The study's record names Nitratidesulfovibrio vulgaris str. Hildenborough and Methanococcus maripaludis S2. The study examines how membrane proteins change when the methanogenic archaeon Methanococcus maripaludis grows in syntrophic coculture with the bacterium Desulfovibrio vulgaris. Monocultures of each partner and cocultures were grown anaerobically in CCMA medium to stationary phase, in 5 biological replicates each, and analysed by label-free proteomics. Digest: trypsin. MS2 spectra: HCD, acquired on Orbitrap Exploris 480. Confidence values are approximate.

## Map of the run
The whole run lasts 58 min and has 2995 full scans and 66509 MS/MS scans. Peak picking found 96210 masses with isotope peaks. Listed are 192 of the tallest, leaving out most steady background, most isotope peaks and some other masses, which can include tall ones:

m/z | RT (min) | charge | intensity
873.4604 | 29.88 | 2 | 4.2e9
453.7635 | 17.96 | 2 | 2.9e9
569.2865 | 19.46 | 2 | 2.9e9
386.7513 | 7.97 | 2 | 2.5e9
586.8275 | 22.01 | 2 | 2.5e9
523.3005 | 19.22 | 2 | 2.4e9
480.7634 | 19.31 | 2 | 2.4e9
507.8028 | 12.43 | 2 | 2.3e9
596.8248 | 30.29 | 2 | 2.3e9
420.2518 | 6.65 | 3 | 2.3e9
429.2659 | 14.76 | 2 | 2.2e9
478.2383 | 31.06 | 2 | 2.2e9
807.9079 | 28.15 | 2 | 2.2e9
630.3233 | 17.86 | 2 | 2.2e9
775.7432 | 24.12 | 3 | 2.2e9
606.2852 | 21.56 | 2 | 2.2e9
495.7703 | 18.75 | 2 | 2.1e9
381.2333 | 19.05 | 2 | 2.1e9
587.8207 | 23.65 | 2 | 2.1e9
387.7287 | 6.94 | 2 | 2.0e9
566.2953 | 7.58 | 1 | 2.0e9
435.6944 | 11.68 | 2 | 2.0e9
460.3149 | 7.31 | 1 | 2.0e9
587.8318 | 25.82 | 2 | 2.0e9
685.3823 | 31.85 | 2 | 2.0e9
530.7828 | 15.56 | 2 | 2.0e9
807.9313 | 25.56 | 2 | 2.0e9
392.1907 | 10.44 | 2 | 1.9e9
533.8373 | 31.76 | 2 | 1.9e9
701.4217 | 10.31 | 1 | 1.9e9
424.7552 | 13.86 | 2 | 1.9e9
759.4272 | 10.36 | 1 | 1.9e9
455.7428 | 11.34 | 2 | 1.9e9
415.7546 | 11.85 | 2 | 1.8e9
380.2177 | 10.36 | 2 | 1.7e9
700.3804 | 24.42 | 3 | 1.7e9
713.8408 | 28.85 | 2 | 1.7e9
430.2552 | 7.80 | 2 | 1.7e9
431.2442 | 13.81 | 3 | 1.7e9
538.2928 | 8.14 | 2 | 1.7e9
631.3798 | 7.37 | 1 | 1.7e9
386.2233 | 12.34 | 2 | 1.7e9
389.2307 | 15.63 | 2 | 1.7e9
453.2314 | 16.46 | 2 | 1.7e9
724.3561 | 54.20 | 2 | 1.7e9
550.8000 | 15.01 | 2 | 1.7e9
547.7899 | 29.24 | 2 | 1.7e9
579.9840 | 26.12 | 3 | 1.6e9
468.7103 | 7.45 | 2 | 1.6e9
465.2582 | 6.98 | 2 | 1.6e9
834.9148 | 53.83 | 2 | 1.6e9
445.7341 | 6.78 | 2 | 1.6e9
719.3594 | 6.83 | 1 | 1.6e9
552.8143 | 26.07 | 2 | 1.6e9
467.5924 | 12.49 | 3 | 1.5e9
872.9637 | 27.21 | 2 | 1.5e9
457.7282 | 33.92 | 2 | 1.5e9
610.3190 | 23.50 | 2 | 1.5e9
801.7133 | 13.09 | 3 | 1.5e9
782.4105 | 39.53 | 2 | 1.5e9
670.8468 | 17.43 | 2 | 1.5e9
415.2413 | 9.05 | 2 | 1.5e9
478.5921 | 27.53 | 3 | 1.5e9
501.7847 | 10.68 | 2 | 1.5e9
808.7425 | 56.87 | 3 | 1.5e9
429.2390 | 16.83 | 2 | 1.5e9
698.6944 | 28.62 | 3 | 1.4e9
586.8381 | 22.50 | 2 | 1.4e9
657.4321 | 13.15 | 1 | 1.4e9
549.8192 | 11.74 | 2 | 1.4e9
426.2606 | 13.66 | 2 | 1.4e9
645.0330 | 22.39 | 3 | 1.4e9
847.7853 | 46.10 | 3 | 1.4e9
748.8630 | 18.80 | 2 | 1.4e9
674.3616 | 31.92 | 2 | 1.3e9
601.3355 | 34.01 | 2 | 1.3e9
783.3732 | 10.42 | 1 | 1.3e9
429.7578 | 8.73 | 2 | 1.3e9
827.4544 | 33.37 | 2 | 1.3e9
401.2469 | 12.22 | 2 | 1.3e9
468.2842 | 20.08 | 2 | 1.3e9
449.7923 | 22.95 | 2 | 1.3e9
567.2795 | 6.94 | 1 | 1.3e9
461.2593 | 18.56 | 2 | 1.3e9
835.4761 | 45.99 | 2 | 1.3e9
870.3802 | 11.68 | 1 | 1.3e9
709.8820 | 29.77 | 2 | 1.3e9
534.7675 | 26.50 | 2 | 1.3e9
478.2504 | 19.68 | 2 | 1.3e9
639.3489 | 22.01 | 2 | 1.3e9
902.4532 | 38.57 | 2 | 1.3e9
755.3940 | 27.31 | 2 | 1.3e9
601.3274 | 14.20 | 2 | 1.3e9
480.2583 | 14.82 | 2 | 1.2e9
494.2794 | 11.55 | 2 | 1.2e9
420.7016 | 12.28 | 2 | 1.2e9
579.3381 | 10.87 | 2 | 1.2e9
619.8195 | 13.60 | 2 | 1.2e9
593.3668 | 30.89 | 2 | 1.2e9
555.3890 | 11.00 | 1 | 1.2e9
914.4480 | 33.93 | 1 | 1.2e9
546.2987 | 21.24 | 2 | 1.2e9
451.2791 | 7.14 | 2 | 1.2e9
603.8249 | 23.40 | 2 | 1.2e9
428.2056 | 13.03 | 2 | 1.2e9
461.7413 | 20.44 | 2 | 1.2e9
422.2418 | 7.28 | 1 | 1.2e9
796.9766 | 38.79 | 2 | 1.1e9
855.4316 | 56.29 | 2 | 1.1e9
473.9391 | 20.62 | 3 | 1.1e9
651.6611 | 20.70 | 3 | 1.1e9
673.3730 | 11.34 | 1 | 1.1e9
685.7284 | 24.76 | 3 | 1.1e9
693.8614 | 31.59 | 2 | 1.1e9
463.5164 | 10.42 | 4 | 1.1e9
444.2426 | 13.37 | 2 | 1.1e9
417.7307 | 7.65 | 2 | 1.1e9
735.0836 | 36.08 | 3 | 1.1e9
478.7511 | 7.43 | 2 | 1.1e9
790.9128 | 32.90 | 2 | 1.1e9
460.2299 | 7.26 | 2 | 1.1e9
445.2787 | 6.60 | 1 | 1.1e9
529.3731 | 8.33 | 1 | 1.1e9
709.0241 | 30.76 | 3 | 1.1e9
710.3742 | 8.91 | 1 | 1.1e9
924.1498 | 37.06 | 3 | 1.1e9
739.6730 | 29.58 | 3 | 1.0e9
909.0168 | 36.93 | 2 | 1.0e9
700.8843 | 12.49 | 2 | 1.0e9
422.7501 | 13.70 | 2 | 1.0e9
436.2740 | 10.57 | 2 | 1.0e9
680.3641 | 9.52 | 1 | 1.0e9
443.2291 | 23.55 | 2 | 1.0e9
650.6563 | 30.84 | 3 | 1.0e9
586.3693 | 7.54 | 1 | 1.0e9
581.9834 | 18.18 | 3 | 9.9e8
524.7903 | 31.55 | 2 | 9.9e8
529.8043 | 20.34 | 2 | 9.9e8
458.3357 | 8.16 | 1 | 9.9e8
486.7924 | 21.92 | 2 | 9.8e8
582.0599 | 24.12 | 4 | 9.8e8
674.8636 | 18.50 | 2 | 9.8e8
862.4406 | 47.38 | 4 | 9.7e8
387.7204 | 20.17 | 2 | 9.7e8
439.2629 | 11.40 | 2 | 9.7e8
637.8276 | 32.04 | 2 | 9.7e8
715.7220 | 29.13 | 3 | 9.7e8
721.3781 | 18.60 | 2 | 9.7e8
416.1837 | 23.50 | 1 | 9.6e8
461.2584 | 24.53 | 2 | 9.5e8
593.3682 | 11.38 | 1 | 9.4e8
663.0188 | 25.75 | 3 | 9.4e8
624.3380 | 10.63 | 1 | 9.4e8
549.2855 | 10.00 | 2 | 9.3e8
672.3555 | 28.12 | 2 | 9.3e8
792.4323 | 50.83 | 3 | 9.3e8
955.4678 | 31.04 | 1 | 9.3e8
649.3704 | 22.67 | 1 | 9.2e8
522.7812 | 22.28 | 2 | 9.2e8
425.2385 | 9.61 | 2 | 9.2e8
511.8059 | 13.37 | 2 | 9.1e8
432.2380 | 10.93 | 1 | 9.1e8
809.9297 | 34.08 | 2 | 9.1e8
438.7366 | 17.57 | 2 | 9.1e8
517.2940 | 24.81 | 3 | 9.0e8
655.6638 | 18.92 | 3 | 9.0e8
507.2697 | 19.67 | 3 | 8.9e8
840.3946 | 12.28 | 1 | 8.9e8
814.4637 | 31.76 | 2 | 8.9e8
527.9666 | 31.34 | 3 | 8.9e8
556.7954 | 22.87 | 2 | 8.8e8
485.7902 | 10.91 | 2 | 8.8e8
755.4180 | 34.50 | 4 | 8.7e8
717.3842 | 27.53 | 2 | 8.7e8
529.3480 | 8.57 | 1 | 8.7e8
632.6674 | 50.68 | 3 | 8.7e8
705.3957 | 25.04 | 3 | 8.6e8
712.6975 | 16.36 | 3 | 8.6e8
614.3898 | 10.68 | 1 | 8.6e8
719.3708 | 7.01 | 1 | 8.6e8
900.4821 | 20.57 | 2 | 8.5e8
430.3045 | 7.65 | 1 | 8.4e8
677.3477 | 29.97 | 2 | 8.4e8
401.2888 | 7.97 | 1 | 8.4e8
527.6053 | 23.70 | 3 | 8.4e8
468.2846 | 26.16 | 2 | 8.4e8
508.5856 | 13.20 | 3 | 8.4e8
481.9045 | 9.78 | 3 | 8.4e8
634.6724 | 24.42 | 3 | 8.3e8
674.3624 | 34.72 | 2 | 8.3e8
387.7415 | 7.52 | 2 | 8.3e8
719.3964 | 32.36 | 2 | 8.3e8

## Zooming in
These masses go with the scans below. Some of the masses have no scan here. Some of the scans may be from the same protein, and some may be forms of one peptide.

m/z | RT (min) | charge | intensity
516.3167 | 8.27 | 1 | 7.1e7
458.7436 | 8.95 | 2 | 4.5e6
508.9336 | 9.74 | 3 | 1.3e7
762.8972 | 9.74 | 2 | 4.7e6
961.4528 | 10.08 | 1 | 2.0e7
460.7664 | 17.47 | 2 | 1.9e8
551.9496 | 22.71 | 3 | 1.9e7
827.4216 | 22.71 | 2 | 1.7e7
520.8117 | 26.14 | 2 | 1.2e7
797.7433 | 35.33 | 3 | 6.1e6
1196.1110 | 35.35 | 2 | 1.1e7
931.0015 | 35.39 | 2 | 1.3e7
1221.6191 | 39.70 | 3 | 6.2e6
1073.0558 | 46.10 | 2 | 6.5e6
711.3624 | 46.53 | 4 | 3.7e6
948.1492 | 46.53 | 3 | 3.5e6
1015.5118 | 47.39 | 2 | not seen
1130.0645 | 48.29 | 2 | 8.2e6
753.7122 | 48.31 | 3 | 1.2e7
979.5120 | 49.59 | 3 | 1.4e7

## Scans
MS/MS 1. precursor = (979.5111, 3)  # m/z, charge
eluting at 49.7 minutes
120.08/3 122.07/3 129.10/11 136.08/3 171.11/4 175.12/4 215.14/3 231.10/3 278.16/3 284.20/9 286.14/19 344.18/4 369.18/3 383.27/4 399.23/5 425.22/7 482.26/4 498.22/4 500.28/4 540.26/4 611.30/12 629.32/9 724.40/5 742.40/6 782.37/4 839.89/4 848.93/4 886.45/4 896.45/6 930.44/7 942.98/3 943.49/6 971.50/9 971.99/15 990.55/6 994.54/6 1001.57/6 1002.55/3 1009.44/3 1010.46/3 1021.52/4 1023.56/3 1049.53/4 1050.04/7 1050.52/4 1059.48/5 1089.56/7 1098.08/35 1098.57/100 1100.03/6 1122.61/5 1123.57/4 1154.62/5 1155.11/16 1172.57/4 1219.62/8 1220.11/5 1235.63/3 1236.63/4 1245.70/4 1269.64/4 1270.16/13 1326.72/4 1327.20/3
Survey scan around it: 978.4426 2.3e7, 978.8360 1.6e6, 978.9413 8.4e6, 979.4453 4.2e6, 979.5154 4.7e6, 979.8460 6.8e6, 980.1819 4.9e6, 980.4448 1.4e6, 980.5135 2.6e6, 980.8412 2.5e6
Peak annotations: y2 at 278.16, y3 at 425.22, y4 at 540.26, y8 at 930.44, y9 at 1059.48, y10 at 1172.57, y17++ at 942.98, y18++ at 971.50, y20++ at 1049.53, y21++ at 1098.08, y22++ at 1154.62, y24++ at 1269.64, b3 at 286.14, b4 at 399.23, b5 at 500.28, b6 at 629.32, b7 at 742.40, y1-H2O at 129.10, y21-NH3++ at 1089.56, b5-H2O at 482.26, b6-H2O at 611.30, b7-H2O at 724.40, b21-H2O++ at 1023.56, LTE internal at 344.18, F immonium at 120.08, Y immonium at 136.08, y17++ iso1 at 943.49, y20++ iso1 at 1050.04
Suggested sequence: ADVLTELPGVGPSTADKLIEGGYLDFMK
Certainty: almost certain, 99%

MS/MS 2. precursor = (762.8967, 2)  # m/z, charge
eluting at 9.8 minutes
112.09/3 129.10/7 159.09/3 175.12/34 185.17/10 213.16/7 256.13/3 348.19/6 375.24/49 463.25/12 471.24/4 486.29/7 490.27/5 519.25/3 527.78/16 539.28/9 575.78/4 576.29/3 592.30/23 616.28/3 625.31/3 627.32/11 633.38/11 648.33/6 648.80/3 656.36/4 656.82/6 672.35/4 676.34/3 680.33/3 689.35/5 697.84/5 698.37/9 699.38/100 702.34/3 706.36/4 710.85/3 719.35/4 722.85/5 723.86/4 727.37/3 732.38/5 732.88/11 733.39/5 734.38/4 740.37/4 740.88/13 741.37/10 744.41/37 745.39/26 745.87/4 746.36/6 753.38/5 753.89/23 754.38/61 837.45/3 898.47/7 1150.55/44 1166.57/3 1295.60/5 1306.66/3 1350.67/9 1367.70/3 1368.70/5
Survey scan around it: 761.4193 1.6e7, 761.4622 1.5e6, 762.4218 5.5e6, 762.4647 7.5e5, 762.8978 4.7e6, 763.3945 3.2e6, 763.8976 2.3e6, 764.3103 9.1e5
Peak annotations: y1 at 175.12, y3 at 375.24, y4 at 490.27, y5 at 627.32, y8++ at 463.25, y9++ at 527.78, y10++ at 592.30, y11++ at 656.82, y12++ at 706.36, b2 at 213.16, b8 at 898.47, b10 at 1150.55, b10++ at 575.78, b11++ at 625.31, b12 at 1350.67, y7-NH3 at 837.45, y10-NH3 at 1166.57, y11-NH3 at 1295.60, y12-NH3++ at 697.84, a2 at 185.17, parent-H2O++ at 753.89, parent-NH3++ at 754.38, R-NH3 immonium at 112.09
Suggested sequence: IVEEEAARHDVTR
Certainty: almost certain, 99%

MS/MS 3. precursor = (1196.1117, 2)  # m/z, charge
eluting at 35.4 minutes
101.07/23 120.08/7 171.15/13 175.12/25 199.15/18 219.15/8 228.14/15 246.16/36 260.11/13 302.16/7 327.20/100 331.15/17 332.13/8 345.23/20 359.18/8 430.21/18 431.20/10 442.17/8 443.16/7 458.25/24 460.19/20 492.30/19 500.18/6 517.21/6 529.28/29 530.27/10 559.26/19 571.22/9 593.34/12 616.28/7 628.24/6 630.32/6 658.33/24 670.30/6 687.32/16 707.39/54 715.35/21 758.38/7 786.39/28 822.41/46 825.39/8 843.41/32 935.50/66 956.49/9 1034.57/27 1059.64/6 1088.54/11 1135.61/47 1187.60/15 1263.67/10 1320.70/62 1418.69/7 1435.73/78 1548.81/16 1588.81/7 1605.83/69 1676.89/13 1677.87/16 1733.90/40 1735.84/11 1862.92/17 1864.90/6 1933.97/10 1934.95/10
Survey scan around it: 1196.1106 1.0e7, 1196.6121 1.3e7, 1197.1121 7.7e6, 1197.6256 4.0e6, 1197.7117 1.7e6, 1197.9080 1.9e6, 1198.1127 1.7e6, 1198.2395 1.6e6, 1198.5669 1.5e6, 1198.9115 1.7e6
Peak annotations: y1 at 175.12, y2 at 246.16, y3 at 345.23, y4 at 492.30, y5 at 593.34, y6 at 707.39, y7 at 822.41, y8 at 935.50, y9 at 1034.57, y10 at 1135.61, y11 at 1263.67, y12 at 1320.70, y13 at 1435.73, y14 at 1548.81, y15 at 1605.83, y17 at 1733.90, y18 at 1862.92, y19 at 1933.97, b2 at 199.15, b3 at 327.20, b4 at 458.25, b5 at 529.28, b6 at 658.33, b7 at 715.35, b8 at 786.39, b9 at 843.41, b10 at 956.49, y13-NH3 at 1418.69, y15-NH3 at 1588.81, b9-H2O at 825.39, a2 at 171.15, parent-NH3++ at 1187.60, VQ internal at 228.14, QM internal at 260.11, QMA internal at 331.15, MAE internal at 332.13, VQM internal at 359.18, QMAE internal at 460.19, Q immonium at 101.07, F immonium at 120.08
Suggested sequence: VVQMAEGAGIDGQTVLDNTFVAR
Certainty: almost certain, 99%

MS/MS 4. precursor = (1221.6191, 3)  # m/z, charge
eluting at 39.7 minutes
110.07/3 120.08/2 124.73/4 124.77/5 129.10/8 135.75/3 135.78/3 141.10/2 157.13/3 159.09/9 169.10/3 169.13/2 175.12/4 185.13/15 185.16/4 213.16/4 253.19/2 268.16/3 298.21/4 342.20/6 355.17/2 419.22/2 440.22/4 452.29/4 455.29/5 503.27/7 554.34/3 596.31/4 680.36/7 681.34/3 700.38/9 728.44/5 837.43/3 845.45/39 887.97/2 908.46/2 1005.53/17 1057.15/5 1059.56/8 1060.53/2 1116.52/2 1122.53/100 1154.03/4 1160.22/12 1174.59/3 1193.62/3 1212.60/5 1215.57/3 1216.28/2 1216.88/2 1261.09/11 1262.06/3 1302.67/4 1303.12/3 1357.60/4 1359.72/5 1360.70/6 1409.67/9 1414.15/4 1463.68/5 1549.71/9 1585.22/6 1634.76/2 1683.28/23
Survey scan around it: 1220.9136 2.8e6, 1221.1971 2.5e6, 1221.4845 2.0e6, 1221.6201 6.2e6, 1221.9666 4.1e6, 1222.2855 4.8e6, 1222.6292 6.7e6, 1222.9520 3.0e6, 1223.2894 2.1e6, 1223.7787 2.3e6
Peak annotations: -
Suggested sequence: unknown

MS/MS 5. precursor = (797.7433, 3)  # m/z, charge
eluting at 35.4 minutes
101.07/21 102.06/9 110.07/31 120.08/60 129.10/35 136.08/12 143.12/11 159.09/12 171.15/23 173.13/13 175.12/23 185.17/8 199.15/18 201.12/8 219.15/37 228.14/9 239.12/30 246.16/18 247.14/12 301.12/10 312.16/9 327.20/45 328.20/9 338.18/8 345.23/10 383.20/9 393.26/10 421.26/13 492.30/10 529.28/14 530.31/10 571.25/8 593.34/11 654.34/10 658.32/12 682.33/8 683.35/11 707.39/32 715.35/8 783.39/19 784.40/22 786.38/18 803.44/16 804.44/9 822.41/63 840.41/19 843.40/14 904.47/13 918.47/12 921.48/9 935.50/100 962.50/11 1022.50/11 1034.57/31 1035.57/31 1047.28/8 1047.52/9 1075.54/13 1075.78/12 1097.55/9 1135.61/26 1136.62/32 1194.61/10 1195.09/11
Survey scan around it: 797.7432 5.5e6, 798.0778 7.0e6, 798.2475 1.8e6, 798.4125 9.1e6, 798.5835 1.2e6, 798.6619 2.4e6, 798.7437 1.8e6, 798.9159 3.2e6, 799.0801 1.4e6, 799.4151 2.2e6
The same neutral mass as scan 3, at another charge and at about the same time. The peaks in common include that scan's y3, y4, y5, y6, y7, y8, y9 and y10.
Peak annotations: y1 at 175.12, y2 at 246.16, y3 at 345.23, y4 at 492.30, y5 at 593.34, y6 at 707.39, y7 at 822.41, y8 at 935.50, y9 at 1034.57, y10 at 1135.61, b2 at 199.15, b3 at 327.20, b5 at 529.28, b6 at 658.32, b7 at 715.35, b8 at 786.38, b9 at 843.40, y3-NH3 at 328.20, y8-NH3 at 918.47, a2 at 171.15, TV-CO internal at 173.13, TV internal at 201.12, FV-CO internal at 219.15, VQ internal at 228.14, FV internal at 247.14, DGQ internal at 301.12, Q immonium at 101.07, E immonium at 102.06, F immonium at 120.08, y9 iso1 at 1035.57, y10 iso1 at 1136.62
Suggested sequence: VVQMAEGAGIDGQTVLDNTFVAR
Certainty: almost certain, 99%
Likely also present: AVLHPVDAPPAEWKNPLDAFTHTLEHER [z=4] - b4 at 421.26, y5 at 683.35, y6 at 784.40, b8 at 803.44

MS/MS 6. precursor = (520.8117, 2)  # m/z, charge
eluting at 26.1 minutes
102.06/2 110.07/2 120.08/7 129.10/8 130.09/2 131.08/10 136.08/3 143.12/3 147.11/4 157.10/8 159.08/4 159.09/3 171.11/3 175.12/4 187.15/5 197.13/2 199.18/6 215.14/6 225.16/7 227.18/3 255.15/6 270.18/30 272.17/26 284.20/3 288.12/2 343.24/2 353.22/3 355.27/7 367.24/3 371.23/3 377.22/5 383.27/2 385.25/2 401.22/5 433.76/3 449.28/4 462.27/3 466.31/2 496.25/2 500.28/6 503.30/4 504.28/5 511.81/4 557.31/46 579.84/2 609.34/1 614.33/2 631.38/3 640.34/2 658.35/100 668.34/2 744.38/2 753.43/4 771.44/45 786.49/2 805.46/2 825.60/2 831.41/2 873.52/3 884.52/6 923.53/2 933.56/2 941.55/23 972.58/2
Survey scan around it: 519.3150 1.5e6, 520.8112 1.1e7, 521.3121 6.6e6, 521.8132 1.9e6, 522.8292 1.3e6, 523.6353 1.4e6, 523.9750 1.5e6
Peak annotations: y1 at 175.12, y2 at 272.17, y3 at 401.22, y4 at 500.28, y5 at 557.31, y6 at 658.35, y7 at 771.44, y8 at 884.52, y9 at 941.55, b2 at 157.10, b3 at 270.18, b4 at 383.27, y2-NH3 at 255.15, y6-H2O at 640.34, y7-H2O at 753.43, y7-H2O++ at 377.22, y8-H2O++ at 433.76, y9-H2O at 923.53, y9-H2O++ at 462.27, b5-H2O at 466.31, a2 at 129.10, a4 at 355.27, parent-H2O++ at 511.81, TG-CO internal at 131.08, GL-CO internal at 143.12, TG internal at 159.08, GL internal at 171.11, LT-CO internal at 187.15, LT-H2O internal at 197.13, LL-CO internal at 199.18, LT internal at 215.14, LL internal at 227.18, GLL internal at 284.20, LTGV internal at 371.23, E immonium at 102.06
Suggested sequence: VGLLTGVEPR
Certainty: almost certain, 99%

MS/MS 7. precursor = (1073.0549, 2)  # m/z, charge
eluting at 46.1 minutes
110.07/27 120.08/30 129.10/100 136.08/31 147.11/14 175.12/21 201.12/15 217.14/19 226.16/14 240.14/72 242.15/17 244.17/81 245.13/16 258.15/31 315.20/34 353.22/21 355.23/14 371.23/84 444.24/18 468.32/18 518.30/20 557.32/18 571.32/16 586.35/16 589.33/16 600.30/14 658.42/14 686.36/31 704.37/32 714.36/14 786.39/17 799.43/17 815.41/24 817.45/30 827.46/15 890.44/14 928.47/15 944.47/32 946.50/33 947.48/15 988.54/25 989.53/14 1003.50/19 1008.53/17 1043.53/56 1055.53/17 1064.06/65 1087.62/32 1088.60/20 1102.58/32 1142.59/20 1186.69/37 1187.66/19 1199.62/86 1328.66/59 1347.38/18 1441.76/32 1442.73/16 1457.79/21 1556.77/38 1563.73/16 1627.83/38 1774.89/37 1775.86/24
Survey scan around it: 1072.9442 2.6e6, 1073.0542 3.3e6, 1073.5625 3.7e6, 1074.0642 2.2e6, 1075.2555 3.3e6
Peak annotations: y1 at 147.11, y2 at 244.17, y3 at 315.20, y4 at 444.24, y5 at 557.32, y6 at 686.36, y7 at 815.41, y8 at 944.47, y9 at 1043.53, y10 at 1142.59, y11 at 1199.62, y11++ at 600.30, y12 at 1328.66, y13 at 1441.76, y14 at 1556.77, y15 at 1627.83, y16 at 1774.89, y18++ at 1008.53, b2 at 258.15, b3 at 371.23, b4 at 518.30, b5 at 589.33, b6 at 704.37, b7 at 817.45, b8 at 946.50, b9 at 1003.50, b10 at 1102.58, y1-H2O at 129.10, y2-H2O at 226.16, b2-H2O at 240.14, b3-H2O at 353.22, b5-H2O at 571.32, b7-H2O at 799.43, b8-H2O at 928.47, b13-NH3 at 1442.73, b14-NH3++ at 786.39, parent-H2O++ at 1064.06, F immonium at 120.08
Suggested sequence: EKIFADLEGVVEEELEAPK
Certainty: almost certain, 99%

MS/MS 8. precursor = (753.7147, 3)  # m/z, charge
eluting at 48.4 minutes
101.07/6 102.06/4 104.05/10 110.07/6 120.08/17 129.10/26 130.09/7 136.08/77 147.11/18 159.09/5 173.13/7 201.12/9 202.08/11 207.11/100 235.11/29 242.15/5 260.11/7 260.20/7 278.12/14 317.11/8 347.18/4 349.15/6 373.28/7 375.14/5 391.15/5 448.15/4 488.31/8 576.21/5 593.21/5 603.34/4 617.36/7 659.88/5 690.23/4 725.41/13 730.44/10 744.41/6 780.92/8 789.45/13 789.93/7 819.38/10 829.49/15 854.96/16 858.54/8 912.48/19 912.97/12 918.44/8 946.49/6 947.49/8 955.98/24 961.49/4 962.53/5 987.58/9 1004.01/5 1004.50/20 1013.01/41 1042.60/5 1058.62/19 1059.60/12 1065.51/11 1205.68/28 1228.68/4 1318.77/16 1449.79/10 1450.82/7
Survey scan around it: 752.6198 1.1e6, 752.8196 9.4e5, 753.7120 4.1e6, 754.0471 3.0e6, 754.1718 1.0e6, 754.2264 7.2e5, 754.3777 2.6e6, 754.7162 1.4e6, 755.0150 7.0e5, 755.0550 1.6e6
Peak annotations: y1 at 147.11, y2 at 260.20, y3 at 373.28, y4 at 488.31, y5 at 617.36, y6 at 730.44, y7 at 858.54, y8 at 987.58, y9 at 1058.62, y10 at 1205.68, y10++ at 603.34, y11 at 1318.77, y11++ at 659.88, y12 at 1449.79, y12++ at 725.41, y13++ at 789.45, y14++ at 854.96, y15++ at 912.48, y16++ at 955.98, y17++ at 1013.01, b2 at 235.11, b3 at 349.15, y1-H2O at 129.10, y1-NH3 at 130.09, y13-NH3++ at 780.92, y17-H2O++ at 1004.01, y17-NH3++ at 1004.50, a2 at 207.11, NS internal at 202.08, MQ internal at 260.11, YN internal at 278.12, NSD internal at 317.11, DMQ internal at 375.14, MQM internal at 391.15, NSDM internal at 448.15, Q immonium at 101.07, E immonium at 102.06, M immonium at 104.05, F immonium at 120.08, Y immonium at 136.08
Suggested sequence: AYNSDMQMLFAEKIEDLIK
Certainty: almost certain, 99%

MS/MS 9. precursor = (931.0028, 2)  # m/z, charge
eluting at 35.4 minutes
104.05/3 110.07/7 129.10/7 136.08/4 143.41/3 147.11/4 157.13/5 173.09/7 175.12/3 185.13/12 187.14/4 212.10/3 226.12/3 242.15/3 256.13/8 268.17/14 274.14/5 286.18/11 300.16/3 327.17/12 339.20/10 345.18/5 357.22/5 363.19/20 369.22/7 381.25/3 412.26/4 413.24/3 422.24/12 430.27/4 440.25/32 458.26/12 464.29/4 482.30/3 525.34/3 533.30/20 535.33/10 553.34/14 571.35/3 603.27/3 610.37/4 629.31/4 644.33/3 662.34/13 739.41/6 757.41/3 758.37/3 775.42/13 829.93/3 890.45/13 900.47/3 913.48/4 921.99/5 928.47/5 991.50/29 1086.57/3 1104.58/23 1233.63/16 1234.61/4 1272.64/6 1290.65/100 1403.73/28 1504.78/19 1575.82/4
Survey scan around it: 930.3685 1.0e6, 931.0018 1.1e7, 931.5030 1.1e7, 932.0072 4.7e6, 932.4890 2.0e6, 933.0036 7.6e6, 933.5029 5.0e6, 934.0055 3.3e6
Peak annotations: y1 at 147.11, y3 at 363.19, y5 at 533.30, y6 at 662.34, y7 at 775.42, y8 at 890.45, y9 at 991.50, y10 at 1104.58, y11 at 1233.63, y12 at 1290.65, y13 at 1403.73, y14 at 1504.78, y15 at 1575.82, b2 at 185.13, b3 at 286.18, b4 at 357.22, b5 at 458.26, b6 at 571.35, b8 at 757.41, b11 at 1086.57, y1-H2O at 129.10, y3-H2O at 345.18, y6-H2O at 644.33, y12-H2O at 1272.64, y16-H2O++ at 829.93, b3-H2O at 268.17, b4-H2O at 339.20, b5-H2O at 440.25, b6-H2O at 553.34, b8-H2O at 739.41, a2 at 157.13, a5 at 430.27, parent-H2O++ at 921.99, AT internal at 173.09, TAT-H2O internal at 256.13, TAT internal at 274.14, IGE internal at 300.16, IGEL internal at 413.24
Suggested sequence: IATATIGELTDIEGISEK
Certainty: almost certain, 99%

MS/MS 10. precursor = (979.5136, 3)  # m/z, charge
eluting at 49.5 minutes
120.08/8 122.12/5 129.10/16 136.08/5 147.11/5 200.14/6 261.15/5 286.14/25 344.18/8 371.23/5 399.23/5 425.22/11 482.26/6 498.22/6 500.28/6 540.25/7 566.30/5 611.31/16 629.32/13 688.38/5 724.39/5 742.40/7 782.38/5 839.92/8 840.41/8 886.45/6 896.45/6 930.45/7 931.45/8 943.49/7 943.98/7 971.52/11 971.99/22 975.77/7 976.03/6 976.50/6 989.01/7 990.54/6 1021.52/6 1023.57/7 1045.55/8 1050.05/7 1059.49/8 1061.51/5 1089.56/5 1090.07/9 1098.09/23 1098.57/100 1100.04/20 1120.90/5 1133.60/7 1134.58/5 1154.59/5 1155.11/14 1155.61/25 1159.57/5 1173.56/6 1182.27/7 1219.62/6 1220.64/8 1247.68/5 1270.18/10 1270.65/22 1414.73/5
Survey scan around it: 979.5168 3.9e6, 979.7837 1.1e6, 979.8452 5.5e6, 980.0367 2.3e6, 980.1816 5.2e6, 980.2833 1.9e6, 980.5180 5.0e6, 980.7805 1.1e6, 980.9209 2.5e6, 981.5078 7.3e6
Same precursor as scan 1 and at about the same time. The peaks in common include scan 1's b4, b5, b6, b7, y3, y4, y8 and y9.
Peak annotations: y1 at 147.11, y3 at 425.22, y4 at 540.25, y8 at 930.45, y9 at 1059.49, y22++ at 1154.59, b3 at 286.14, b4 at 399.23, b5 at 500.28, b6 at 629.32, b7 at 742.40, y1-H2O at 129.10, y21-NH3++ at 1089.56, b5-H2O at 482.26, b6-H2O at 611.31, b7-H2O at 724.39, b23-H2O++ at 1133.60, a4 at 371.23, LTE internal at 344.18, F immonium at 120.08, Y immonium at 136.08, y8 iso1 at 931.45, y21-NH3++ iso1 at 1090.07
Suggested sequence: ADVLTELPGVGPSTADKLIEGGYLDFMK
Certainty: highly likely, 90%

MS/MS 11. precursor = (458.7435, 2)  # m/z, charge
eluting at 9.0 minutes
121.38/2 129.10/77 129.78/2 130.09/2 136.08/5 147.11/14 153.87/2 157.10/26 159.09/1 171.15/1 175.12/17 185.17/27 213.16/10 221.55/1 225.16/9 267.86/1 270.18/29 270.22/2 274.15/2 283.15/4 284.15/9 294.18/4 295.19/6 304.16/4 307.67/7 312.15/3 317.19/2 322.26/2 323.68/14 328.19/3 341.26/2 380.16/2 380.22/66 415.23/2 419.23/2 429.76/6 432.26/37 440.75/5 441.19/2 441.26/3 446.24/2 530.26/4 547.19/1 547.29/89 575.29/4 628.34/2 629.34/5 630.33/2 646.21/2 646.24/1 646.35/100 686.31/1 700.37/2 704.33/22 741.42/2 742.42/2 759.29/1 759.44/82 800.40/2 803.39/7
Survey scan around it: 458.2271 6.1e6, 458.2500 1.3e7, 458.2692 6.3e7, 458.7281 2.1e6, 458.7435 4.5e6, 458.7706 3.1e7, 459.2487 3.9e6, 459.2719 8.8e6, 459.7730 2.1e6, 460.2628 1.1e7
Peak annotations: y1 at 175.12, y3 at 317.19, y4 at 446.24, y5 at 575.29, y6 at 704.33, y7 at 803.39, b2 at 213.16, y6-H2O at 686.31, a2 at 185.17
Suggested sequence: IVEEEAAR
Certainty: highly likely, 90%

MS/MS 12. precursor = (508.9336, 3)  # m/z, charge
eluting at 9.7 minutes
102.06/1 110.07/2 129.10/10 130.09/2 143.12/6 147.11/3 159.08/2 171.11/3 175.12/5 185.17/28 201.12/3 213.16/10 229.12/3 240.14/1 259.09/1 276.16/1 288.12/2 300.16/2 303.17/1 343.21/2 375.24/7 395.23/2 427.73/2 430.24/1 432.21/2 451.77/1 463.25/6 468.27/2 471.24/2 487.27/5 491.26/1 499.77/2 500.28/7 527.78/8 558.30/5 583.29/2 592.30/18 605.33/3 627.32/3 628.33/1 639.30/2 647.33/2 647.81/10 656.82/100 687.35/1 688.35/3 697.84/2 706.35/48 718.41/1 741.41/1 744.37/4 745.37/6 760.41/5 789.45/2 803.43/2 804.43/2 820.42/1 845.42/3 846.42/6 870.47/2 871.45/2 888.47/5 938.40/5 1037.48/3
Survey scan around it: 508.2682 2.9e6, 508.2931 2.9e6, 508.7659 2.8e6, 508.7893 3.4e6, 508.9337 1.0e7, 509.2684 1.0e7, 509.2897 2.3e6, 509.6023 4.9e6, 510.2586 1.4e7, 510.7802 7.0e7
The same neutral mass as scan 2, at another charge and at about the same time. The peaks in common include scan 2's y1, y3, y5, y8++, y9++, y10++, y11++ and y12++.
Peak annotations: y1 at 175.12, y3 at 375.24, y5 at 627.32, y7++ at 427.73, y8++ at 463.25, y9++ at 527.78, y10++ at 592.30, y11++ at 656.82, y12++ at 706.35, y12+++ at 471.24, b2 at 213.16, y10-H2O++ at 583.29, y11-H2O++ at 647.81, y12-NH3++ at 697.84, a2 at 185.17, VT internal at 201.12, VE internal at 229.12, EE internal at 259.09, E immonium at 102.06, H immonium at 110.07
Suggested sequence: IVEEEAARHDVTR
Certainty: almost certain, 99%
Likely also present: GITGEAGSPAR [z=2] - b2 at 171.11, y3 at 343.21, y4 at 430.24, y5 at 487.27, y6 at 558.30, y7 at 687.35, y8 at 744.37, y9 at 845.42

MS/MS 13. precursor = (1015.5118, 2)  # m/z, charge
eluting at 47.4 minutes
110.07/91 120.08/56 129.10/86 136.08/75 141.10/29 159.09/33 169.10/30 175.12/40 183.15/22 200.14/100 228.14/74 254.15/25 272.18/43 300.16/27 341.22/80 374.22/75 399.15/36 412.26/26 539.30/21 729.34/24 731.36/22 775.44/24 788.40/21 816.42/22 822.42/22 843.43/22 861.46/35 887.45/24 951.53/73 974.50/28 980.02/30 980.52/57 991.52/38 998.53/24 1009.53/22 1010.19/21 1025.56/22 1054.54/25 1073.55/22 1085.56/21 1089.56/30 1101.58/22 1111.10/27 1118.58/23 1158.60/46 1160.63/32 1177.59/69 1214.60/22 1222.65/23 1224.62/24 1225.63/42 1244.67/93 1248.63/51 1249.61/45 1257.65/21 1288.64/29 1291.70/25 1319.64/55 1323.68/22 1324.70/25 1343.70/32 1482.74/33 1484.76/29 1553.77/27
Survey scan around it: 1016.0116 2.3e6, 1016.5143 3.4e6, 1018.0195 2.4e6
Peak annotations: -
Suggested sequence: unidentified

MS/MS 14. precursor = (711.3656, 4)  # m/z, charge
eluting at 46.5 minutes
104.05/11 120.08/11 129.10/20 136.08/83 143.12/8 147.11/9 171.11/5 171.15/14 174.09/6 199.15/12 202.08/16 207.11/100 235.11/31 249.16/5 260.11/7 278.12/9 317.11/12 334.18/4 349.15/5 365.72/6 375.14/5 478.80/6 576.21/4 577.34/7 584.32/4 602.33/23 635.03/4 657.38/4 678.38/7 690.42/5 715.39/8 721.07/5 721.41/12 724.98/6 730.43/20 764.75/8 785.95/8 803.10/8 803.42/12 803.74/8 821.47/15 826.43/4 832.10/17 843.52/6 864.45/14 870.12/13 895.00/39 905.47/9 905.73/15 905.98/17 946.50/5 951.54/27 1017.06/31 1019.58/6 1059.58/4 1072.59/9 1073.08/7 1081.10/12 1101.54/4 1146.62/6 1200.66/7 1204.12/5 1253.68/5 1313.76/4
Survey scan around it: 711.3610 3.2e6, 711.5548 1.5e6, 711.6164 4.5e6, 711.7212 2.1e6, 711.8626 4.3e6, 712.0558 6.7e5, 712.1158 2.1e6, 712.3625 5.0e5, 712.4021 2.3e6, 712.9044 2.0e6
Relative to scan 8, this peptide measures about 583.31 Da heavier. The peaks in common include scan 8's b2, b3 and y1. Moved by the same mass, divided by the ion's charge: that scan's y2 to 843.52 (y8 here), y5 to 1200.66 (y11 here), y6 to 1313.76 (y12 here), y10++ to 895.00 (y16++ here), y11++ to 951.54 (y17++ here).
Peak annotations: y1 at 147.11, y6 at 602.33, y7 at 730.43, y7++ at 365.72, y8 at 843.52, y9++ at 478.80, y11 at 1200.66, y12 at 1313.76, y12++ at 657.38, y14++ at 785.95, y15++ at 821.47, y16++ at 895.00, y17++ at 951.54, y18++ at 1017.06, y18+++ at 678.38, y19++ at 1081.10, y19+++ at 721.07, y20++ at 1146.62, y20+++ at 764.75, y21++ at 1204.12, y21+++ at 803.10, y22+++ at 832.10, y23+++ at 870.12, b2 at 235.11, b3 at 349.15, y1-H2O at 129.10, y19-NH3++ at 1072.59, a2 at 207.11, NS-CO internal at 174.09, NS internal at 202.08, MQ internal at 260.11, YN internal at 278.12, NSD internal at 317.11, DMQ internal at 375.14, M immonium at 104.05, F immonium at 120.08, Y immonium at 136.08
Suggested sequence: AYNSDMQMLFAEKIEDLIKGGNNIK
Certainty: almost certain, 99%

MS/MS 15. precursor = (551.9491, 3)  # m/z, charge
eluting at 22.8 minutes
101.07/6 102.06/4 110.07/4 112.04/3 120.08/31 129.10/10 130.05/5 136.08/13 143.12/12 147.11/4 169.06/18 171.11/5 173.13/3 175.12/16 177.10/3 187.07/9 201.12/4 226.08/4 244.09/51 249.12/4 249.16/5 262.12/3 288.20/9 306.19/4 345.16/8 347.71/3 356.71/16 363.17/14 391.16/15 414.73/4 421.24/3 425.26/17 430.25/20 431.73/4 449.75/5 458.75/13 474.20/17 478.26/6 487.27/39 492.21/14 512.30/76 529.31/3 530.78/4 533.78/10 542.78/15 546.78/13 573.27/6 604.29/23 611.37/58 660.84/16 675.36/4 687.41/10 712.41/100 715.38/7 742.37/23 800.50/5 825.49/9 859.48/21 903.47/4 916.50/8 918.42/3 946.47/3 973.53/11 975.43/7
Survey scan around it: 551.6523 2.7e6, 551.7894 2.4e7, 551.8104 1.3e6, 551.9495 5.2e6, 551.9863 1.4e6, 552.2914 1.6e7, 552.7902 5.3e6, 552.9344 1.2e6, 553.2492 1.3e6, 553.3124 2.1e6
Peak annotations: y1 at 175.12, y7++ at 431.73, y9++ at 546.78, y10++ at 604.29, y11++ at 660.84, y12++ at 742.37, b2 at 171.11, a2 at 143.12, a3 at 306.19, E immonium at 102.06, F immonium at 120.08, Y immonium at 136.08
Suggested sequence: AVYIDTEGTFRPER
Certainty: highly likely, 90%

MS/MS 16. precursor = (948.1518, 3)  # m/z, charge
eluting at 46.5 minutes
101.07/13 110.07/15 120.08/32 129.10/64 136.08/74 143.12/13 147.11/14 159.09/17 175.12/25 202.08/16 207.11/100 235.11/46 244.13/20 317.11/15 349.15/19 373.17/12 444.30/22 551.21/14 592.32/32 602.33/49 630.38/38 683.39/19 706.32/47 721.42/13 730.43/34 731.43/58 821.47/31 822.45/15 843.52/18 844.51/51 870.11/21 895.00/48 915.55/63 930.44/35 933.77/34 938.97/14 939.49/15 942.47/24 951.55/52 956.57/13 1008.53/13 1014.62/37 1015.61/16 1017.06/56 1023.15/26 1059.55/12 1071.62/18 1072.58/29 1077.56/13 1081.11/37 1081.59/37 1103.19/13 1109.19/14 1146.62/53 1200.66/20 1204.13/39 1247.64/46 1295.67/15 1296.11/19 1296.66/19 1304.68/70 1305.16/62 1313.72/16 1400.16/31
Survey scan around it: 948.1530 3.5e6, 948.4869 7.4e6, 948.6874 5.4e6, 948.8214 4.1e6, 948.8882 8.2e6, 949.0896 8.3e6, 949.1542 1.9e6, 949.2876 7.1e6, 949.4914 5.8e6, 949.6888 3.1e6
The same neutral mass as scan 14, in a different charge state and at about the same time. Recurring here: scan 14's y15++, y16++, y17++, y18++, y19++, y20++, y21++ and y23+++.
Peak annotations: y1 at 147.11, y6 at 602.33, y7 at 730.43, y8 at 843.52, y9 at 956.57, y10 at 1071.62, y11 at 1200.66, y12 at 1313.72, y13++ at 721.42, y15++ at 821.47, y16++ at 895.00, y17++ at 951.55, y18++ at 1017.06, y19++ at 1081.11, y20++ at 1146.62, y21++ at 1204.13, y22++ at 1247.64, y23++ at 1304.68, y23+++ at 870.11, b2 at 235.11, b3 at 349.15, b5 at 551.21, y1-H2O at 129.10, y11-NH3++ at 592.32, y18-NH3++ at 1008.53, y19-NH3++ at 1072.58, y23-H2O++ at 1295.67, a2 at 207.11, parent-NH3+++ at 942.47, NS internal at 202.08, NSD internal at 317.11, Q immonium at 101.07, F immonium at 120.08, Y immonium at 136.08
Suggested sequence: AYNSDMQMLFAEKIEDLIKGGNNIK
Certainty: almost certain, 99%

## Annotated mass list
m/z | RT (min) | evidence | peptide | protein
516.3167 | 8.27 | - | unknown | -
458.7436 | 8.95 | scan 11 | IVEEEAAR | hypA2
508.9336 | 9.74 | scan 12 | IVEEEAARHDVTR | hypA2
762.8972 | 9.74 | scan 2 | IVEEEAARHDVTR | hypA2
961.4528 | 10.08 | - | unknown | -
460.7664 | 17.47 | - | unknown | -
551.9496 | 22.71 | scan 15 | AVYIDTEGTFRPER | radA
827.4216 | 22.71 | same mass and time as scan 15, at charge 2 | AVYIDTEGTFRPER | radA
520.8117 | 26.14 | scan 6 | VGLLTGVEPR | hypA2
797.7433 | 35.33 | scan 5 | VVQMAEGAGIDGQTVLDNTFVAR | radA
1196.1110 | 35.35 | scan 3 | VVQMAEGAGIDGQTVLDNTFVAR | radA
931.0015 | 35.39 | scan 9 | IATATIGELTDIEGISEK | radA
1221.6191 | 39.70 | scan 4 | unknown | -
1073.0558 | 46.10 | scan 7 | EKIFADLEGVVEEELEAPK | radA
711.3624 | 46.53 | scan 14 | AYNSDMQMLFAEKIEDLIKGGNNIK | radA
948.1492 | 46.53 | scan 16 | AYNSDMQMLFAEKIEDLIKGGNNIK | radA
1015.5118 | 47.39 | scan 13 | unknown | -
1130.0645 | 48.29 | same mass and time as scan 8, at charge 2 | AYNSDMQMLFAEKIEDLIK | radA
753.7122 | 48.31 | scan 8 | AYNSDMQMLFAEKIEDLIK | radA
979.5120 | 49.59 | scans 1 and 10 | ADVLTELPGVGPSTADKLIEGGYLDFMK | radA

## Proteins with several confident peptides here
- Scans 1, 3, 5, 7, 8, 9, 10, 14, 15 and 16: 7 peptides of DNA repair and recombination protein RadA (radA, P0CW59, Methanococcus maripaludis). These scans cover residues 2-47 and 126-206 of its 322 residues.
- Scans 2, 6, 11 and 12: 3 peptides of Hydrogenase maturation factor HypA 2 (hypA2, Q729Q7, Nitratidesulfovibrio vulgaris). These scans cover residues 13-25 and 33-42 of its 120 residues.